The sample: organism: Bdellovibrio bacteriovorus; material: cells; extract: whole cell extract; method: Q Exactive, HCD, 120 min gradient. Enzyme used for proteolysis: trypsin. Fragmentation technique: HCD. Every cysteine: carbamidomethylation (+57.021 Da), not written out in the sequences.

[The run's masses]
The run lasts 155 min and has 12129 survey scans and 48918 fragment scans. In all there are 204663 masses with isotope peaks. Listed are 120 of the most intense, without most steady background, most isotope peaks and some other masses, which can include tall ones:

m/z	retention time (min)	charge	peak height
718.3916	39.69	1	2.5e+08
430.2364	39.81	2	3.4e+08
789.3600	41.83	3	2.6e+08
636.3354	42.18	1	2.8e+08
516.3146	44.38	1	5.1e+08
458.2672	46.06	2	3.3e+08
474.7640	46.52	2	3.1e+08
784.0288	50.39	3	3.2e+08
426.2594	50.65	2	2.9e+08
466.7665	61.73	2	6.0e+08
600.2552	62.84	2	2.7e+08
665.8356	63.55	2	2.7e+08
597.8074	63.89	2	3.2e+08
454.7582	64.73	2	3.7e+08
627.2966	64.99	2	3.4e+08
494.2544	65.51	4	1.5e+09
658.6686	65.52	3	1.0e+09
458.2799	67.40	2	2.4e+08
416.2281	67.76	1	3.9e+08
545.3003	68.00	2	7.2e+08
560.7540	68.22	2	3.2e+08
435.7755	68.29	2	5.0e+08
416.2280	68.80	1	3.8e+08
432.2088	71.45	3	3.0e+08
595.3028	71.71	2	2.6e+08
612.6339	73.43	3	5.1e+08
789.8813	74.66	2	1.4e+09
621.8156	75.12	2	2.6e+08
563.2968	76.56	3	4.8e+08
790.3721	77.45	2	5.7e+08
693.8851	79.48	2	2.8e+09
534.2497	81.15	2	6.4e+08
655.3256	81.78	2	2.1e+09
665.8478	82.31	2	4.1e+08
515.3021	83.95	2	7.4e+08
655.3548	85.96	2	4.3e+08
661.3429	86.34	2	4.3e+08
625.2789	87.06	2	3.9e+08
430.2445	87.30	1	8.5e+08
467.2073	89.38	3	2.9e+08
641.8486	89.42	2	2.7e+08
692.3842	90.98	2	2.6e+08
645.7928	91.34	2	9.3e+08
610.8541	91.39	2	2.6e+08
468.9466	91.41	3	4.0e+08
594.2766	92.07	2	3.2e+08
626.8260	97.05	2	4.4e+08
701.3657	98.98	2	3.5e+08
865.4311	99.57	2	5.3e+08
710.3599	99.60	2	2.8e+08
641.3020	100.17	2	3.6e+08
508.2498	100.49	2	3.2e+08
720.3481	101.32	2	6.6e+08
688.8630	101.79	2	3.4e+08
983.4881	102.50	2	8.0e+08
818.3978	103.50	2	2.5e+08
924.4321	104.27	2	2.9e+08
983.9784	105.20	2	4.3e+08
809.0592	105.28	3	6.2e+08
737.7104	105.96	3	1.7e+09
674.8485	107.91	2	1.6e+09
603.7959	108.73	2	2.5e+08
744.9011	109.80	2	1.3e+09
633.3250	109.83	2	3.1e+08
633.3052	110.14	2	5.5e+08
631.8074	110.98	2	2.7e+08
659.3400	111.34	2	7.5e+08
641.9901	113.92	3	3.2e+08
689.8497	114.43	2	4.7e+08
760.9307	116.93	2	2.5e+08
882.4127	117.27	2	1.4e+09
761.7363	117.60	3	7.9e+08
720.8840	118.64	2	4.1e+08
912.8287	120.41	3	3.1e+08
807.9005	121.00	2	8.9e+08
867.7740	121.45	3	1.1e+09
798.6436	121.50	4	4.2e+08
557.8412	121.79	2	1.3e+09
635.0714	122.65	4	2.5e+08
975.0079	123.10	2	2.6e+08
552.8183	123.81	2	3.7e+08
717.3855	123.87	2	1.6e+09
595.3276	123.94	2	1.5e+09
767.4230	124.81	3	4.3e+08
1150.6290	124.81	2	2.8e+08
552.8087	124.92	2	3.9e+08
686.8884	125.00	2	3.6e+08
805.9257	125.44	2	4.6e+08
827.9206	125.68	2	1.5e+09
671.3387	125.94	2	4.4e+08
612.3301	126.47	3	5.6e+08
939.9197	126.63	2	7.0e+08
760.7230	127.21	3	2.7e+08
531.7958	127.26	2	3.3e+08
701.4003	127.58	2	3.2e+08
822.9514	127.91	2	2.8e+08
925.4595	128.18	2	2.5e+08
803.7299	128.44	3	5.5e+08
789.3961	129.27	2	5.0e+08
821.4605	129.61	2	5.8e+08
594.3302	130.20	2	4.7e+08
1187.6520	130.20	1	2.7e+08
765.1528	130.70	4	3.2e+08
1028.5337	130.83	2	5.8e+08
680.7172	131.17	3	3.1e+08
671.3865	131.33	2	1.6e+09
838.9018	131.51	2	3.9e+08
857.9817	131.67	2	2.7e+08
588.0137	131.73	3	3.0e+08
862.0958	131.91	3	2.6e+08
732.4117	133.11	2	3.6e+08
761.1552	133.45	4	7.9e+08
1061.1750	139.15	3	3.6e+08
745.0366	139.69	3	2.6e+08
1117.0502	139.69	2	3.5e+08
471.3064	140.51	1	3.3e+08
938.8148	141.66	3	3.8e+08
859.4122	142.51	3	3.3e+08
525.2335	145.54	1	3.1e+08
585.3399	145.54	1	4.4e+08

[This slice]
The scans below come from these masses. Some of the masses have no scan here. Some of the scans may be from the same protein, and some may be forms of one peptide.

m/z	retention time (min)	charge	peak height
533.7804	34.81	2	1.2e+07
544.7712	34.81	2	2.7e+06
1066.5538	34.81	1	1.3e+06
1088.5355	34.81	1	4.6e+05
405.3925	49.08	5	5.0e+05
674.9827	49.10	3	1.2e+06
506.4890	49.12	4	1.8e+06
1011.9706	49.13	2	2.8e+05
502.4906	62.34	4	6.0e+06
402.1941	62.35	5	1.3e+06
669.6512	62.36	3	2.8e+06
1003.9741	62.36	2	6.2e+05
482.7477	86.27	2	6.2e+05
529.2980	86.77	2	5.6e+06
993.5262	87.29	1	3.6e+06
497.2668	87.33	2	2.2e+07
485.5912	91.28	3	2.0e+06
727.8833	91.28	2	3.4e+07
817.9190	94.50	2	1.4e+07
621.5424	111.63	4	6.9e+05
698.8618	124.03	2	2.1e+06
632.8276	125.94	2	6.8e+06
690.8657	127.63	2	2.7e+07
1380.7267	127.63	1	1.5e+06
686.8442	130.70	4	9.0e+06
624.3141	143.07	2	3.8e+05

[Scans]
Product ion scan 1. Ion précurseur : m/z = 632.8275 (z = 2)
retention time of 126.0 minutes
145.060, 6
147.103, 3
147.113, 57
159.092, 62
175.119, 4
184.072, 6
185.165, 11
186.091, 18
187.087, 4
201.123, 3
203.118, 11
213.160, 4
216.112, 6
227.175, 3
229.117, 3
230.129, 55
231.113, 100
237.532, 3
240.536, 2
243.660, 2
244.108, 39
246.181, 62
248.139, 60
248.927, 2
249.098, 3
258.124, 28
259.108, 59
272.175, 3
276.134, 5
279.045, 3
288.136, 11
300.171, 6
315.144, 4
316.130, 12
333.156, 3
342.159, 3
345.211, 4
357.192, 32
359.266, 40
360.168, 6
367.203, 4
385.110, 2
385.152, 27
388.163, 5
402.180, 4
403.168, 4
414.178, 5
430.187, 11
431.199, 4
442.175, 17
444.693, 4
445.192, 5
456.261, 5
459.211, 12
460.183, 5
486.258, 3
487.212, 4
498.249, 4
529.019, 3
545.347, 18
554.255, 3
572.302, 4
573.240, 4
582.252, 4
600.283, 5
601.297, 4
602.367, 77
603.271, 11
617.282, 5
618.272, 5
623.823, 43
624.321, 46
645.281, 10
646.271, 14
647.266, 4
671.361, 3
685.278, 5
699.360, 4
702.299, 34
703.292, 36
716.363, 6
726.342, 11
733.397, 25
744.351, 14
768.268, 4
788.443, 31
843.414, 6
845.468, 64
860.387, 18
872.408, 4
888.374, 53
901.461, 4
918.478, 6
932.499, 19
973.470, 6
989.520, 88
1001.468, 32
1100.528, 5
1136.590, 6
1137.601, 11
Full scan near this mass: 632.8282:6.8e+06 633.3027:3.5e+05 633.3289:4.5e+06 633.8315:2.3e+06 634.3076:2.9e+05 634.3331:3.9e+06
Explained peaks: [(147.113, "y1"), (246.181, "y2"), (359.266, "y3"), (545.347, "y4"), (602.367, "y5"), (788.443, "y6"), (845.468, "y7"), (932.499, "y8"), (989.520, "y9"), (1136.590, "y10"), (276.134, "b2"), (333.156, "b3"), (486.258, "y9-H2O++"), (258.124, "b2-H2O"), (259.108, "b2-NH3"), (315.144, "b3-H2O"), (316.130, "b3-NH3"), (402.180, "b4-H2O"), (460.183, "b5-NH3"), (645.281, "b6-H2O"), (702.299, "b7-H2O"), (888.374, "b8-H2O"), (1001.468, "b9-H2O"), (1100.528, "b10-H2O"), (248.139, "a2"), (623.823, "parent-H2O++"), (145.060, "int GS"), (185.165, "int LV-CO"), (213.160, "int LV"), (216.112, "int GW-CO"), (244.108, "int GW"), (272.175, "int WL-CO"), (300.171, "int WL"), (357.192, "int GWL"), (388.163, "int GSGW"), (430.187, "int WGW"), (456.261, "int GWLV"), (487.212, "int GWGW"), (159.092, "imm W"), (624.321, "parent-H2O++ isotope")]
Candidates, best first:
  QFGSGWGWLVK: 99%

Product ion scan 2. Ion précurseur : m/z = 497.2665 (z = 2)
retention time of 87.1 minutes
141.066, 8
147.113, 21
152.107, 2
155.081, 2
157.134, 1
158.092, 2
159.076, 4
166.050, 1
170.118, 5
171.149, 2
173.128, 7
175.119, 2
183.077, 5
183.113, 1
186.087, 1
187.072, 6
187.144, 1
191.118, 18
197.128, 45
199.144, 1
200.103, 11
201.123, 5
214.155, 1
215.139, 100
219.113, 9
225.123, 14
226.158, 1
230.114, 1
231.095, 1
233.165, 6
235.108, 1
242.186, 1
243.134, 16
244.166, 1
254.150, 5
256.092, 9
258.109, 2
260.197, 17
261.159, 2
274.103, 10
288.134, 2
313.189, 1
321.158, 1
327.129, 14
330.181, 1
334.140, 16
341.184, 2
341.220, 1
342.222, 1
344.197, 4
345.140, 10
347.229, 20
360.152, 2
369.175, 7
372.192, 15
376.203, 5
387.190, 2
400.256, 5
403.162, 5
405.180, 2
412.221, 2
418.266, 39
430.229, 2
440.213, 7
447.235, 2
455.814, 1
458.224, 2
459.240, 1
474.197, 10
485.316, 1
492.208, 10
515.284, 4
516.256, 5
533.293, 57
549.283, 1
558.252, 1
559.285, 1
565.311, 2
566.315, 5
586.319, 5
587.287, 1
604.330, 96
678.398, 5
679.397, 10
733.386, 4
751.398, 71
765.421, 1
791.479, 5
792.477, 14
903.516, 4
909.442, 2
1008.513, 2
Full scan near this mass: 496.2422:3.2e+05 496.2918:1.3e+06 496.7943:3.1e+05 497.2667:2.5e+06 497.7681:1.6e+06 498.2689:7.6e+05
Explained peaks: [(147.113, "y1"), (260.197, "y2"), (347.229, "y3"), (418.266, "y4"), (533.293, "y5"), (604.330, "y6"), (751.398, "y7"), (376.203, "y7++"), (243.134, "b2"), (242.186, "y2-H2O"), (400.256, "y4-H2O"), (201.123, "y4-NH3++"), (515.284, "y5-H2O"), (586.319, "y6-H2O"), (733.386, "y7-H2O"), (225.123, "b2-H2O"), (372.192, "b3-H2O"), (558.252, "b5-H2O"), (215.139, "a2"), (141.066, "int AS-H2O"), (159.076, "int AS"), (187.072, "int AD"), (191.118, "int FA-CO"), (219.113, "int FA"), (233.165, "int LF-CO"), (256.092, "int DAS-H2O"), (258.109, "int ADA"), (261.159, "int LF"), (274.103, "int DAS"), (334.140, "int FAD"), (345.140, "int ADAS"), (387.190, "int DASI"), (405.180, "int FADA")]
Candidates, best first:
  ELFADASIK: 99%

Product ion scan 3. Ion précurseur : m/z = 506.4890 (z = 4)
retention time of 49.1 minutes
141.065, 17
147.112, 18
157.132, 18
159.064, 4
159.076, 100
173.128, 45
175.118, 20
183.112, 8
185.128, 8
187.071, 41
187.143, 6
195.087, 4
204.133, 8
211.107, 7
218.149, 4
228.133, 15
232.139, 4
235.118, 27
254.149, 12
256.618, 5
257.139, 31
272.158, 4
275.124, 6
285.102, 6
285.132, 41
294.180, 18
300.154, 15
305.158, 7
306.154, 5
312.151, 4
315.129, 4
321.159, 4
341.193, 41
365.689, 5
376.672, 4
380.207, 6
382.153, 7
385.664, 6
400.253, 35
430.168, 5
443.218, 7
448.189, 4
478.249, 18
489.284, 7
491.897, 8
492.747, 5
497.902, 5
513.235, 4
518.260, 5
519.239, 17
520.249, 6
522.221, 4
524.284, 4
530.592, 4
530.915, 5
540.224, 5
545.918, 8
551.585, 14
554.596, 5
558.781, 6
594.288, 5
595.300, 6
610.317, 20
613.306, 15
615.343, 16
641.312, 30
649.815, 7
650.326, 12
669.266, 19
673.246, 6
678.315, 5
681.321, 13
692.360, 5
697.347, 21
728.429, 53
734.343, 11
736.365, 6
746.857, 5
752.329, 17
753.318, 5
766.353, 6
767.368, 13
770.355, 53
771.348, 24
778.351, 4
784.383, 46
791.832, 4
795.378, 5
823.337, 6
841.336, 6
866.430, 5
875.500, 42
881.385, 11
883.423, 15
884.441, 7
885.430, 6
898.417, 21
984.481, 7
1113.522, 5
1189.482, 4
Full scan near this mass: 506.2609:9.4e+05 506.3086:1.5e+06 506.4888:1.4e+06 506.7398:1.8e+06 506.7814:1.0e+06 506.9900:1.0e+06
Explained peaks: [(147.112, "y1"), (204.133, "y2"), (341.193, "y3"), (478.249, "y4"), (641.312, "y5"), (321.159, "y5++"), (770.355, "y6"), (984.481, "y8"), (492.747, "y8++"), (1113.522, "y9"), (778.351, "y13++"), (519.239, "y13+++"), (551.585, "y14+++"), (187.071, "b2"), (300.154, "b3"), (752.329, "b7"), (376.672, "b7++"), (753.318, "y6-NH3"), (159.076, "a2"), (272.158, "a3"), (306.154, "int APH"), (382.153, "int PHM(+15.99)"), (430.168, "int EYH"), (540.224, "int PHM(+15.99)SA"), (669.266, "int PHM(+15.99)SAE")]
Candidates, best first:
  DALAPHM(+15.99)SAETLEYHHGK: 99%

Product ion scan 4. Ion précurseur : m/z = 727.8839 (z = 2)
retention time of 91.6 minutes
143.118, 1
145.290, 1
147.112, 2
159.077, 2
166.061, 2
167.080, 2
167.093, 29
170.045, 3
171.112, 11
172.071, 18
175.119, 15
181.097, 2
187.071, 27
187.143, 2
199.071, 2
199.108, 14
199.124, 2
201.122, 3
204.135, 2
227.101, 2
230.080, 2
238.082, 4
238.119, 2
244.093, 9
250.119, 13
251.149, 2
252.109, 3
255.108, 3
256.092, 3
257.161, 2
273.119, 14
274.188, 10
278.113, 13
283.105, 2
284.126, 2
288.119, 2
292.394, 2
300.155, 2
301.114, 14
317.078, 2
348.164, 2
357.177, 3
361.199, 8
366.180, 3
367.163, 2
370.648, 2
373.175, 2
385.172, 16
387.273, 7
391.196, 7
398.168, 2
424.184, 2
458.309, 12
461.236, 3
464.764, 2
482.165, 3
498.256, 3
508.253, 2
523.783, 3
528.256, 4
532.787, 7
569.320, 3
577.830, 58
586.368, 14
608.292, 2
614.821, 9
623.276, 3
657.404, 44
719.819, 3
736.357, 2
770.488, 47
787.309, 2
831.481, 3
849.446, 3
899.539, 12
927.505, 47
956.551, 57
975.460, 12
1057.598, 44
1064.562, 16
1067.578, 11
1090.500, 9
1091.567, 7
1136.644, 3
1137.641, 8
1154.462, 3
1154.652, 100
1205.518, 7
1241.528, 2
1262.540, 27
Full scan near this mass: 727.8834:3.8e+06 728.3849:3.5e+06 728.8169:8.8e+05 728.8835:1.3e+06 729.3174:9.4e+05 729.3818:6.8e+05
Explained peaks: [(175.119, "y1"), (274.188, "y2"), (387.273, "y3"), (458.309, "y4"), (586.368, "y5"), (657.404, "y6"), (770.488, "y7"), (899.539, "y8"), (956.551, "y9"), (1057.598, "y10"), (1154.652, "y11"), (577.830, "y11++"), (172.071, "b3"), (301.114, "b4"), (398.168, "b5"), (257.161, "y2-NH3"), (1136.644, "y11-H2O"), (569.320, "y11-NH3++"), (283.105, "b4-H2O"), (273.119, "a4"), (159.077, "int TG"), (171.112, "int PT-CO"), (181.097, "int PT-H2O"), (187.071, "int GE"), (199.108, "int PT"), (227.101, "int EP"), (244.093, "int GGE"), (284.126, "int GEP"), (288.119, "int TGE"), (300.155, "int GEL"), (385.172, "int GEPT"), (498.256, "int PTGEL")]
Candidates, best first:
  GGGEPTGELAQALVR: 50%
  GGGEPTGELAQAIVR: 50%
I/L variants: identical fragment masses.

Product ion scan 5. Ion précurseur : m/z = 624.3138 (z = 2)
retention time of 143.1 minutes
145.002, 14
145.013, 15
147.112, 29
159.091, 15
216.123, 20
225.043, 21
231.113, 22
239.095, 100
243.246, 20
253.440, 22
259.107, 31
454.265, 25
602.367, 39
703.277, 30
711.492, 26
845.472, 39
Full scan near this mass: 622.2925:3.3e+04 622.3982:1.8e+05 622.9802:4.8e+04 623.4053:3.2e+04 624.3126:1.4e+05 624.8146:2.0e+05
Relative to scan 1, the neutral mass is about 17.03 Da lighter. Recurring here: that scan's y1, y5 and y7. Shifted by that mass: scan 1's b2 to 259.107.
Explained peaks: [(147.112, "y1"), (602.367, "y5"), (845.472, "y7"), (259.107, "b2"), (703.277, "b7"), (231.113, "a2"), (159.091, "imm W")]
Candidates, best first:
  (-17.03)-QFGSGWGWLVK: 99%

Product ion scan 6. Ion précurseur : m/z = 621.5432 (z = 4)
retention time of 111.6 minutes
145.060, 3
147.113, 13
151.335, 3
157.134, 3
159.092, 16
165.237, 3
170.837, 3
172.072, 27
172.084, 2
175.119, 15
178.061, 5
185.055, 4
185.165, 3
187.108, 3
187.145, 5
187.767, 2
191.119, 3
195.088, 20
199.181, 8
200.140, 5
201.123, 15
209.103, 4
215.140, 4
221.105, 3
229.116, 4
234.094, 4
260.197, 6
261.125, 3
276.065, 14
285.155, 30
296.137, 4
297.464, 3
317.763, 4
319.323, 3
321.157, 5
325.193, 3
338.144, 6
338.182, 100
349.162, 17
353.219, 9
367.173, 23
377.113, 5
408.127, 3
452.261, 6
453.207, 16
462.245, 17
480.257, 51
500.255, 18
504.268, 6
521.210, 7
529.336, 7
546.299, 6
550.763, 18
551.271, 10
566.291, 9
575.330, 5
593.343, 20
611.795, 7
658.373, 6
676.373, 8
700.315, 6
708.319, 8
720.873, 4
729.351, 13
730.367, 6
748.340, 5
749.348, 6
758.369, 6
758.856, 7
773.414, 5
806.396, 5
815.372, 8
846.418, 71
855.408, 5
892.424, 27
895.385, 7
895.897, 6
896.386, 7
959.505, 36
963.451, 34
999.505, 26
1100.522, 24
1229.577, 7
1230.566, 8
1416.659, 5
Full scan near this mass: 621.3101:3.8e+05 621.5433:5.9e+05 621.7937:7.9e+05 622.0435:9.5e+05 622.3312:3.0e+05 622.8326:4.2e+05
Explained peaks: [(175.119, "y1"), (338.182, "y2"), (453.207, "y3"), (566.291, "y4"), (729.351, "y5"), (892.424, "y6"), (963.451, "y7"), (1100.522, "y8"), (550.763, "y8++"), (1229.577, "y9"), (708.319, "y10++"), (815.372, "y12++"), (895.385, "y13++"), (195.088, "b2"), (296.137, "b3"), (367.173, "b4"), (480.257, "b5"), (593.343, "b6"), (321.157, "y2-NH3"), (749.348, "y11-NH3++"), (349.162, "b4-H2O"), (462.245, "b5-H2O"), (575.330, "b6-H2O"), (676.373, "b7-H2O"), (452.261, "a5"), (187.145, "int LT-CO"), (201.123, "int ID-CO"), (209.103, "int HA"), (215.140, "int LT"), (229.116, "int ID"), (276.065, "int CD"), (338.144, "int EHA"), (377.113, "int TCD"), (159.092, "imm W")]
Candidates, best first:
  GHTAILTCDVWEHAYYIDYR: 99%

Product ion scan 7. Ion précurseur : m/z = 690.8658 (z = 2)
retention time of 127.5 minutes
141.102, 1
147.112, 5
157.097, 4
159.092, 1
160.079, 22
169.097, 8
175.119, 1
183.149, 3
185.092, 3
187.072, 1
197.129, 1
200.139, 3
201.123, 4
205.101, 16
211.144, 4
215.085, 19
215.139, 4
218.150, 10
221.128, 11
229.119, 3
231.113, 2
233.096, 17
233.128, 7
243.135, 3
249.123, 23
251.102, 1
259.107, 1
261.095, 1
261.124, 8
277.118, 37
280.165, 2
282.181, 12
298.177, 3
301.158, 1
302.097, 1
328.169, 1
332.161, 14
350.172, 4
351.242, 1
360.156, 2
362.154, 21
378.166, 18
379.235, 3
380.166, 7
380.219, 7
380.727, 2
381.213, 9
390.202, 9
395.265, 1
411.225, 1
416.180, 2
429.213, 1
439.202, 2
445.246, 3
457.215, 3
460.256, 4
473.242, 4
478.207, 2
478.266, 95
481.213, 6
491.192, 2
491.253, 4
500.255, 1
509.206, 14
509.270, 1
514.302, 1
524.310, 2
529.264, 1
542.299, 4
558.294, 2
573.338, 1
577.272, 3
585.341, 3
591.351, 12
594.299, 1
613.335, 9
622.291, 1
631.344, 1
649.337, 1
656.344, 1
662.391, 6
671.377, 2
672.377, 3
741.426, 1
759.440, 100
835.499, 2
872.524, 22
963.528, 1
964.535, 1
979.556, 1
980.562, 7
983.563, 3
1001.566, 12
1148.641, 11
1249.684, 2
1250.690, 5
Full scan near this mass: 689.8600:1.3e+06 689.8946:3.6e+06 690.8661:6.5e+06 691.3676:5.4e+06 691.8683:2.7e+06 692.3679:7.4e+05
Explained peaks: [(147.112, "y1"), (218.150, "y2"), (381.213, "y3"), (478.266, "y4"), (591.351, "y5"), (662.391, "y6"), (759.440, "y7"), (380.219, "y7++"), (872.524, "y8"), (1001.566, "y9"), (1148.641, "y10"), (1249.684, "y11"), (233.096, "b2"), (380.166, "b3"), (509.206, "b4"), (622.291, "b5"), (200.139, "y2-H2O"), (201.123, "y2-NH3"), (460.256, "y4-H2O"), (983.563, "y9-H2O"), (215.085, "b2-H2O"), (362.154, "b3-H2O"), (491.192, "b4-H2O"), (205.101, "a2"), (481.213, "a4"), (594.299, "a5"), (141.102, "int PA-CO"), (169.097, "int PA"), (183.149, "int LP-CO"), (211.144, "int LP"), (215.139, "int EL-CO"), (221.128, "int TF-CO"), (231.113, "int TF-H2O"), (233.128, "int PY-CO"), (243.135, "int EL"), (249.123, "int TF"), (259.107, "int FE-H2O"), (261.124, "int PY"), (277.118, "int FE"), (282.181, "int LPA"), (332.161, "int PYA"), (360.156, "int TFE-H2O"), (378.166, "int TFE"), (379.235, "int PALP"), (390.202, "int FEL"), (395.265, "int LPAL"), (411.225, "int ELPA"), (445.246, "int ALPY"), (491.253, "int TFEL"), (542.299, "int PALPY"), (613.335, "int PALPYA")]
Candidates, best first:
  MTFELPALPYAK: 99%

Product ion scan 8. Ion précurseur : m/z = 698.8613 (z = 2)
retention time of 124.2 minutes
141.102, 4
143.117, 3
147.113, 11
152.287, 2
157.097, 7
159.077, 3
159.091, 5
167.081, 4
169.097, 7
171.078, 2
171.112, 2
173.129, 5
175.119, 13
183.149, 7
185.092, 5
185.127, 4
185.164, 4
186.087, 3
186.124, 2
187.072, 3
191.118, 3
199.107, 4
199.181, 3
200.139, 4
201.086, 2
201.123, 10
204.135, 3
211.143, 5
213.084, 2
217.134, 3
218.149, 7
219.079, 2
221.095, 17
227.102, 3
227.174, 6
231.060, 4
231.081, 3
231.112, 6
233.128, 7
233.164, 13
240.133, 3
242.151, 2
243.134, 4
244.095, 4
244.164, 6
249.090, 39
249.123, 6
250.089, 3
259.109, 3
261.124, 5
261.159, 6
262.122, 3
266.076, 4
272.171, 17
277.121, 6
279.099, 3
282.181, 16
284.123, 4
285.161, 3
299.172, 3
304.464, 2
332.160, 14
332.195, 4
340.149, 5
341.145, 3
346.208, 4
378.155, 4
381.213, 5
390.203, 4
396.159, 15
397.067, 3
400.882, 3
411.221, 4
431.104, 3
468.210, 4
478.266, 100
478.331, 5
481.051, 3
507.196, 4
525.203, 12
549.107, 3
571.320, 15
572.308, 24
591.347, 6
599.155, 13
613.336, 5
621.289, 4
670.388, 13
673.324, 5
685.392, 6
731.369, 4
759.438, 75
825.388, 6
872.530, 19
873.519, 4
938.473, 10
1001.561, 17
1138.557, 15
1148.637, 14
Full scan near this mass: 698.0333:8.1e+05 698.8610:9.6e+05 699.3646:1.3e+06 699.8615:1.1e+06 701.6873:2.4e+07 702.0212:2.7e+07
Against scan 7, the neutral mass is about 15.99 Da heavier. Shared peaks include that scan's y2, y3, y4, y5, y7, y8, y9 and y10. Moved by the same mass: that scan's b2 to 249.090, b3 to 396.159, b4 to 525.203.
Explained peaks: [(147.113, "y1"), (218.149, "y2"), (381.213, "y3"), (478.266, "y4"), (591.347, "y5"), (759.438, "y7"), (872.530, "y8"), (1001.561, "y9"), (1148.637, "y10"), (249.090, "b2"), (396.159, "b3"), (525.203, "b4"), (200.139, "y2-H2O"), (201.123, "y2-NH3"), (185.092, "b2-CH4SO"), (231.081, "b2-H2O"), (332.160, "b3-CH4SO"), (507.196, "b4-H2O"), (221.095, "a2"), (141.102, "int PA-CO"), (169.097, "int PA"), (183.149, "int LP-CO"), (185.127, "int AL"), (211.143, "int LP"), (231.112, "int TF-H2O"), (233.128, "int PY-CO"), (243.134, "int EL"), (249.123, "int TF"), (261.124, "int PY"), (282.181, "int LPA"), (390.203, "int FEL"), (411.221, "int ELPA"), (613.336, "int PALPYA")]
Candidates, best first:
  M(+15.99)TFELPALPYAK: 99%

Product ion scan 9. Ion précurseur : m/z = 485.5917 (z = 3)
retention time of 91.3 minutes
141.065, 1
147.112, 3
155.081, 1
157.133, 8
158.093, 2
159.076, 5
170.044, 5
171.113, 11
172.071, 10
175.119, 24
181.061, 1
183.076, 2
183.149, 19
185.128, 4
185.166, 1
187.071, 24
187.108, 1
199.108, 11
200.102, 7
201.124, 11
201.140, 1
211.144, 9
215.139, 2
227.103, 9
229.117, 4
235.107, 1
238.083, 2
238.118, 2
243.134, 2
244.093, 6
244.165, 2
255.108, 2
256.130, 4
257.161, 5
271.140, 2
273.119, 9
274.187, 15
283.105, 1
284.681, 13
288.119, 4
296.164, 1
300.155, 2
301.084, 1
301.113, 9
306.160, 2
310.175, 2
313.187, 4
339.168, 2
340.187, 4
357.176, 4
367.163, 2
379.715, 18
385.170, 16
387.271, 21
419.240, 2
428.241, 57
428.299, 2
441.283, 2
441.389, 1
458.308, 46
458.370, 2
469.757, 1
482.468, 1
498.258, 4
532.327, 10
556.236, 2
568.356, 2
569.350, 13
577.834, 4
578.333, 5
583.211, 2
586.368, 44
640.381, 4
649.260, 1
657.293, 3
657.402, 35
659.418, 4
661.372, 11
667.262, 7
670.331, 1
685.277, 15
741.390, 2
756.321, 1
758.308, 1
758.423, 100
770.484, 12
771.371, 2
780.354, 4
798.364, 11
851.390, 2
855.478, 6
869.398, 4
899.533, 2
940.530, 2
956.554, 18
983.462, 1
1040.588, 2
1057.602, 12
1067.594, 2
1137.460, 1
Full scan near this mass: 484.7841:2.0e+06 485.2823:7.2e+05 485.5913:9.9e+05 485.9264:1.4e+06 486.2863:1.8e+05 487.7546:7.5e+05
Explained peaks: [(175.119, "y1"), (274.187, "y2"), (387.271, "y3"), (458.308, "y4"), (586.368, "y5"), (657.402, "y6"), (770.484, "y7"), (899.533, "y8"), (956.554, "y9"), (1057.602, "y10"), (577.834, "y11++"), (172.071, "b3"), (301.113, "b4"), (556.236, "b7"), (685.277, "b8"), (798.364, "b9"), (869.398, "b10"), (158.093, "y1-NH3"), (257.161, "y2-NH3"), (441.283, "y4-NH3"), (640.381, "y6-NH3"), (283.105, "b4-H2O"), (667.262, "b8-H2O"), (780.354, "b9-H2O"), (851.390, "b10-H2O"), (273.119, "a4"), (141.065, "int TG-H2O"), (157.133, "int LA-CO"), (159.076, "int TG"), (171.113, "int PT-CO"), (185.128, "int LA"), (187.071, "int GE"), (199.108, "int PT"), (200.102, "int AQ"), (215.139, "int EL-CO"), (227.103, "int EP"), (238.118, "int PTG-H2O"), (243.134, "int EL"), (244.093, "int GGE"), (256.130, "int PTG"), (271.140, "int AQA"), (288.119, "int TGE"), (300.155, "int GEL"), (313.187, "int LAQ"), (385.170, "int GEPT"), (498.258, "int PTGEL"), (578.333, "y11++ isotope")]
Candidates, best first:
  GGGEPTGELAQALVR: 50%
  GGGEPTGELAQAIVR: 50%
I/L variants: identical fragment masses.
Likely interfering peptide: IPPEILMR [z=2] - b2 211.144, y2 306.160, y4 532.327, y5 661.372, y6 758.423, y7 855.478

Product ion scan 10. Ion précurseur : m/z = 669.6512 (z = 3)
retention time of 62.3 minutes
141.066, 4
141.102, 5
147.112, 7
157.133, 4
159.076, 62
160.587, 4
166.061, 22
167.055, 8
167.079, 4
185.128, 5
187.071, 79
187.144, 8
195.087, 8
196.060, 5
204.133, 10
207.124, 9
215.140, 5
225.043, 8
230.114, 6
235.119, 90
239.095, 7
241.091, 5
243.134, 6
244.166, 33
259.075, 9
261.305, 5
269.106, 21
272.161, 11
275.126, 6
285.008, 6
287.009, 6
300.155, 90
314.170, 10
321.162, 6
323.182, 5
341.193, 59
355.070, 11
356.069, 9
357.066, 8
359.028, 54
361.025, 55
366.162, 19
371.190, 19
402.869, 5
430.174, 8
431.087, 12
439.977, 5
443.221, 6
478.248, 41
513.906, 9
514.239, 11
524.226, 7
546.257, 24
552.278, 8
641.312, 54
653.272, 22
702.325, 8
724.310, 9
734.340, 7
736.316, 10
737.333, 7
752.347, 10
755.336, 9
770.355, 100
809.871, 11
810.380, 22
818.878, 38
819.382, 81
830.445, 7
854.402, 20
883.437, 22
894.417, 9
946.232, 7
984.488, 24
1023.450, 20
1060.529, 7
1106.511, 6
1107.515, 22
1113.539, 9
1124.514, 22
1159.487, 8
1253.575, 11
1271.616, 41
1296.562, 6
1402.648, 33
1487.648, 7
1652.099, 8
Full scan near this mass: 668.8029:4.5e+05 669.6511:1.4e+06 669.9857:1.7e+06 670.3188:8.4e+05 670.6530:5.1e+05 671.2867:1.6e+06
Relative to scan 3, the neutral mass is about 16.00 Da lighter. Recurring here: that scan's y2, y3, y4, y5, y5++, y6, y8 and y9.
Explained peaks: [(147.112, "y1"), (204.133, "y2"), (341.193, "y3"), (478.248, "y4"), (641.312, "y5"), (321.162, "y5++"), (770.355, "y6"), (883.437, "y7"), (984.488, "y8"), (1113.539, "y9"), (1271.616, "y11"), (1402.648, "y12"), (818.878, "y14++"), (854.402, "y15++"), (187.071, "b2"), (300.155, "b3"), (371.190, "b4"), (894.417, "b9"), (1023.450, "b10"), (1124.514, "b11"), (323.182, "y3-H2O"), (752.347, "y6-H2O"), (1253.575, "y11-H2O"), (809.871, "y14-H2O++"), (810.380, "y14-NH3++"), (1106.511, "b11-H2O"), (159.076, "a2"), (272.161, "a3"), (157.133, "int AL-CO"), (185.128, "int AL"), (187.144, "int TL-CO"), (195.087, "int HG"), (207.124, "int PH-CO"), (215.140, "int TL"), (235.119, "int PH"), (243.134, "int LE"), (269.106, "int HM"), (275.126, "int HH"), (430.174, "int EYH"), (524.226, "int PHMSA"), (653.272, "int PHMSAE")]
Candidates, best first:
  DALAPHMSAETLEYHHGK: 99%

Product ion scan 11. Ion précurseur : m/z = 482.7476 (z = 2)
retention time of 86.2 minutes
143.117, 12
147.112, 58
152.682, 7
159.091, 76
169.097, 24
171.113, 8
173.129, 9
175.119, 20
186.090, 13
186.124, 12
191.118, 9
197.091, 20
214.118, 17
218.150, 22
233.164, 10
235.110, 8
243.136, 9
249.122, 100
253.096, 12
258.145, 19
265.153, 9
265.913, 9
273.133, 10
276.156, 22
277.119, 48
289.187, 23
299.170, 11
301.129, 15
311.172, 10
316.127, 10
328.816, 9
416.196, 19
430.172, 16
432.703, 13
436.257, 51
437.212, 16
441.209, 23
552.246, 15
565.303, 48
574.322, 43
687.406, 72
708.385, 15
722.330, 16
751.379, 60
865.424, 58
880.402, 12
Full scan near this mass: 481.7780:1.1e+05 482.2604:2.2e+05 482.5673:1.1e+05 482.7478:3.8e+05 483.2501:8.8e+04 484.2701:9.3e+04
Explained peaks: [(147.112, "y1"), (218.150, "y2"), (289.187, "y3"), (436.257, "y4"), (565.303, "y5"), (751.379, "y6"), (865.424, "y7"), (214.118, "b2"), (197.091, "b2-NH3"), (186.124, "a2"), (430.172, "int NWE"), (159.091, "imm W")]
Candidates, best first:
  VNWEFAAK: 99%

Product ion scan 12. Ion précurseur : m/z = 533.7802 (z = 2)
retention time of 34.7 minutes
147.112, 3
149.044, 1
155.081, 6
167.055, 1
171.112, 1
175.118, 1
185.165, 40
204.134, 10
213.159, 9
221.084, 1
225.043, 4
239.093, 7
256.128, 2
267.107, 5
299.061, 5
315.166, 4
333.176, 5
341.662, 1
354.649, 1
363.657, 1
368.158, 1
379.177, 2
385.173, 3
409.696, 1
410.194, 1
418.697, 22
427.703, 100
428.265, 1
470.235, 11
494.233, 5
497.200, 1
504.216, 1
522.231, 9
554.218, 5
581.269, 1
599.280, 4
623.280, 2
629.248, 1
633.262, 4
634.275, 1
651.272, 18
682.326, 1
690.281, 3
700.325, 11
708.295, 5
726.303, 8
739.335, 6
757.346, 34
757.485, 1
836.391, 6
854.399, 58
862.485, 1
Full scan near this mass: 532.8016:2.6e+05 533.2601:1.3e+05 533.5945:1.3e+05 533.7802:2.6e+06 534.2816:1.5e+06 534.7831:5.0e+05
Explained peaks: [(147.112, "y1"), (204.134, "y2"), (333.176, "y3"), (470.235, "y4"), (599.280, "y5"), (700.325, "y6"), (757.346, "y7"), (379.177, "y7++"), (854.399, "y8"), (427.703, "y8++"), (213.159, "b2"), (315.166, "y3-H2O"), (581.269, "y5-H2O"), (341.662, "y6-H2O++"), (739.335, "y7-H2O"), (836.391, "y8-H2O"), (418.697, "y8-H2O++"), (185.165, "a2"), (155.081, "int PG"), (256.128, "int PGT"), (267.107, "int EH"), (368.158, "int TEH"), (385.173, "int PGTE"), (497.200, "int TEHE"), (522.231, "int PGTEH"), (651.272, "int PGTEHE")]
Candidates, best first:
  LVPGTEHEGK: 99%

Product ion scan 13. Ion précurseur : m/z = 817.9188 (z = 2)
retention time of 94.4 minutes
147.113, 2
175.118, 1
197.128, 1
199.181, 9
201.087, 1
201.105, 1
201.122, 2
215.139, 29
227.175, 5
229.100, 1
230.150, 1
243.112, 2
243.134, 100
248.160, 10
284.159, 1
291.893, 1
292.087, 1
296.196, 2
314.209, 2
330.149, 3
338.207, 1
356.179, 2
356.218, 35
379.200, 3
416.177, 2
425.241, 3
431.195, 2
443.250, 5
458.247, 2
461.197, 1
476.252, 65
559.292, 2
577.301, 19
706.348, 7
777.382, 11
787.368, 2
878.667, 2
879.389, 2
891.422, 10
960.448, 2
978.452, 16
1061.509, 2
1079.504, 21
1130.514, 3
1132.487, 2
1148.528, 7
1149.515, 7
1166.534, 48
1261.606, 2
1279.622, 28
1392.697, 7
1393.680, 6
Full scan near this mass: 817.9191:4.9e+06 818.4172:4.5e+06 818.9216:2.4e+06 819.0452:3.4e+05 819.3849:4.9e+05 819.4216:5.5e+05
Explained peaks: [(147.113, "y1"), (248.160, "y2"), (379.200, "y3"), (476.252, "y4"), (577.301, "y5"), (706.348, "y6"), (777.382, "y7"), (891.422, "y8"), (978.452, "y9"), (1079.504, "y10"), (1166.534, "y11"), (1279.622, "y12"), (1392.697, "y13"), (243.134, "b2"), (356.218, "b3"), (230.150, "y2-H2O"), (458.247, "y4-H2O"), (559.292, "y5-H2O"), (960.448, "y9-H2O"), (1148.528, "y11-H2O"), (1149.515, "y11-NH3"), (1261.606, "y12-H2O"), (338.207, "b3-H2O"), (215.139, "a2"), (199.181, "int IL-CO"), (201.087, "int AE"), (201.105, "int PM-CO"), (201.122, "int LS"), (227.175, "int IL"), (229.100, "int PM"), (296.196, "int ILS-H2O"), (314.209, "int ILS"), (330.149, "int TPM"), (416.177, "int NAET"), (431.195, "int TPMT"), (443.250, "int EILS")]
Candidates, best first:
  LEILSTSNAETPMTK: 99%

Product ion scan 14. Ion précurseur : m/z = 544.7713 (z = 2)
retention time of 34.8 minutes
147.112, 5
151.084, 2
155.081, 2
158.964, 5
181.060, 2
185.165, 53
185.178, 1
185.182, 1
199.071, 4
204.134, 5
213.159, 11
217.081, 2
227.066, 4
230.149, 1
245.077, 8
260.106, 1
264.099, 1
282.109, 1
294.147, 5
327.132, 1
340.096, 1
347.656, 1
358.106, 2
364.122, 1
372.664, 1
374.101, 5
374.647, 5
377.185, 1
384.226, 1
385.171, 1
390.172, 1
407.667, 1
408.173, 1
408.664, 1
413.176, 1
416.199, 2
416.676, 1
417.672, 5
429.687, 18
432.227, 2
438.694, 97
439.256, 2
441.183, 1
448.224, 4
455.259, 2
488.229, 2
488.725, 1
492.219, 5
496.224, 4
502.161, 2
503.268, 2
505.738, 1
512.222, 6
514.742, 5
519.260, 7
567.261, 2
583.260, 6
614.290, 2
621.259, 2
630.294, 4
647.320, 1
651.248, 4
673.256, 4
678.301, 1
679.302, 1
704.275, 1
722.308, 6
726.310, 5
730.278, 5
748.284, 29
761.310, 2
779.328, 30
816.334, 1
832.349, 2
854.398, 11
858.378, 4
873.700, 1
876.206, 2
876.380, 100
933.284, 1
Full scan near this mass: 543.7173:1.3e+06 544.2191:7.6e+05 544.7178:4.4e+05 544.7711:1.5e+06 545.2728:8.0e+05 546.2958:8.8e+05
Relative to scan 12, the neutral mass is about 21.98 Da heavier. Shared peaks include scan 12's b2, y1 and y2. Moved by the same mass, divided by the ion's charge: that scan's y4 to 492.219, y5 to 621.259, y6 to 722.308, y7 to 779.328, y7++ to 390.172.
Explained peaks: [(147.112, "y1"), (204.134, "y2"), (492.219, "y4"), (621.259, "y5"), (722.308, "y6"), (779.328, "y7"), (390.172, "y7++"), (876.380, "y8"), (438.694, "y8++"), (488.229, "y9++"), (213.159, "b2"), (761.310, "y7-H2O"), (858.378, "y8-H2O"), (429.687, "y8-H2O++"), (185.165, "a2"), (155.081, "int PG"), (385.171, "int PGTE"), (673.256, "int PGTEHE(+21.98)")]
Candidates, best first:
  LVPGTEHEGK, carrying a sodium ion in place of a proton (+21.982 Da) at an undetermined site: 90%

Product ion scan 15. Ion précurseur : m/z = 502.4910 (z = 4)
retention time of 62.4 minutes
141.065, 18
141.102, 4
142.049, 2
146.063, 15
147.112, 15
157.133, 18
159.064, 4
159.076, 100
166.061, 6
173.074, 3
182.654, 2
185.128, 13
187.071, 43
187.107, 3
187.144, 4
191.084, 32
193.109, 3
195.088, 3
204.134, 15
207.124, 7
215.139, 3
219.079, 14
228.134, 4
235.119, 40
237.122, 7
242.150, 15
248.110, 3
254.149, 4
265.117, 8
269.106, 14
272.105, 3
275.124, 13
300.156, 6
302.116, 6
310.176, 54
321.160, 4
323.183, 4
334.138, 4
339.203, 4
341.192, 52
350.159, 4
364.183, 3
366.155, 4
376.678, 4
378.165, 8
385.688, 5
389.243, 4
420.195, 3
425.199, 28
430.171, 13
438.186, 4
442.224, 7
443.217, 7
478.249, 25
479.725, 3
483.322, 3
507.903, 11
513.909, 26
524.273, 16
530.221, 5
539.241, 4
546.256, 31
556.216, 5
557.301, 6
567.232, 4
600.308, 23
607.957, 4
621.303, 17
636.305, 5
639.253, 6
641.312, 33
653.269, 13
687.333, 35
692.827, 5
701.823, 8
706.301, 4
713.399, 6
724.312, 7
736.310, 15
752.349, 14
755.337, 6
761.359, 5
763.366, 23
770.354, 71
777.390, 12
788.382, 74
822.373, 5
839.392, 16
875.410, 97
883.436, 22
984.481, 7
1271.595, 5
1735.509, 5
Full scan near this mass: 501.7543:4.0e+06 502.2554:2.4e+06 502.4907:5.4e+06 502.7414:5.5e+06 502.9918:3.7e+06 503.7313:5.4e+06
The same neutral mass as scan 10, at another charge and at about the same time. Recurring here: that scan's y3, y4, y5, y5++, y6, y7, y8 and y11.
Explained peaks: [(147.112, "y1"), (204.134, "y2"), (341.192, "y3"), (478.249, "y4"), (641.312, "y5"), (321.160, "y5++"), (770.354, "y6"), (883.436, "y7"), (442.224, "y7++"), (984.481, "y8"), (1271.595, "y11"), (636.305, "y11++"), (701.823, "y12++"), (513.909, "y13+++"), (546.256, "y14+++"), (187.071, "b2"), (300.156, "b3"), (187.107, "y2-NH3"), (323.183, "y3-H2O"), (752.349, "y6-H2O"), (376.678, "y6-H2O++"), (692.827, "y12-H2O++"), (159.076, "a2"), (430.171, "int EYH"), (438.186, "int YHH"), (567.232, "int EYHH"), (653.269, "int PHMSAE")]
Candidates, best first:
  DALAPHMSAETLEYHHGK: 99%

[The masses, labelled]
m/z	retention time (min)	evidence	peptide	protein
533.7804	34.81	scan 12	LVPGTEHEGK	Superoxide dismutase (A0A1Z3N7C8)
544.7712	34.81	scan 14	LVPGTEHEGK plus a sodium ion in place of a proton (+21.982 Da), site not determined	Superoxide dismutase (A0A1Z3N7C8)
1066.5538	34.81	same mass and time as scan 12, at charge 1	LVPGTEHEGK	Superoxide dismutase (A0A1Z3N7C8)
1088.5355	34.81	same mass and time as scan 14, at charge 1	LVPGTEHEGK, carrying a sodium ion in place of a proton (+21.982 Da) at an undetermined site	Superoxide dismutase (A0A1Z3N7C8)
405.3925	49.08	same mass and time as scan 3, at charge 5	DALAPHM(+15.99)SAETLEYHHGK	Superoxide dismutase (A0A1Z3N7C8)
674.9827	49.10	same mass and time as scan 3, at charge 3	DALAPHM(+15.99)SAETLEYHHGK	Superoxide dismutase (A0A1Z3N7C8)
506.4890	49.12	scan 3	DALAPHM(+15.99)SAETLEYHHGK	Superoxide dismutase (A0A1Z3N7C8)
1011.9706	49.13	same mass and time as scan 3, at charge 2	DALAPHM(+15.99)SAETLEYHHGK	Superoxide dismutase (A0A1Z3N7C8)
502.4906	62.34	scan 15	DALAPHMSAETLEYHHGK	Superoxide dismutase (A0A1Z3N7C8)
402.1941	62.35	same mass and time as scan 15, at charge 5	DALAPHMSAETLEYHHGK	Superoxide dismutase (A0A1Z3N7C8)
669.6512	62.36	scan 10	DALAPHMSAETLEYHHGK	Superoxide dismutase (A0A1Z3N7C8)
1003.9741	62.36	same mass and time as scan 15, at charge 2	DALAPHMSAETLEYHHGK	Superoxide dismutase (A0A1Z3N7C8)
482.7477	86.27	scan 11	VNWEFAAK	Superoxide dismutase (A0A1Z3N7C8)
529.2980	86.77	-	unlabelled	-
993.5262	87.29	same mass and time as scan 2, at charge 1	ELFADASIK	Superoxide dismutase (A0A1Z3N7C8)
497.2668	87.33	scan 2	ELFADASIK	Superoxide dismutase (A0A1Z3N7C8)
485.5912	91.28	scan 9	GGGEPTGELAQALVR (I or L uncertain)	Superoxide dismutase (A0A1Z3N7C8)
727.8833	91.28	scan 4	GGGEPTGELAQALVR (I or L uncertain)	Superoxide dismutase (A0A1Z3N7C8)
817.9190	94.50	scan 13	LEILSTSNAETPMTK	Superoxide dismutase (A0A1Z3N7C8)
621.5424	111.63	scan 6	GHTAILTCDVWEHAYYIDYR	Superoxide dismutase (A0A1Z3N7C8)
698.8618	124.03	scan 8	M(+15.99)TFELPALPYAK	Superoxide dismutase (A0A1Z3N7C8)
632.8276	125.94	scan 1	QFGSGWGWLVK	Superoxide dismutase (A0A1Z3N7C8)
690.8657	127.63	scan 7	MTFELPALPYAK	Superoxide dismutase (A0A1Z3N7C8)
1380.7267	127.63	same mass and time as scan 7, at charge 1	MTFELPALPYAK	Superoxide dismutase (A0A1Z3N7C8)
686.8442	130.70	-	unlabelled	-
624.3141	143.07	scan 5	(-17.03)-QFGSGWGWLVK	Superoxide dismutase (A0A1Z3N7C8)

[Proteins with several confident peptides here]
- Scans 1, 2, 3, 4, 5, 6, 7, 8, 9, 10, 11, 12, 13, 14 and 15: 9 peptides of Superoxide dismutase (B9G79_07175, A0A1Z3N7C8). These scans cover residues 1-30, 42-51, 85-99, 109-128, 134-168 and 182-189 of its 193 residues.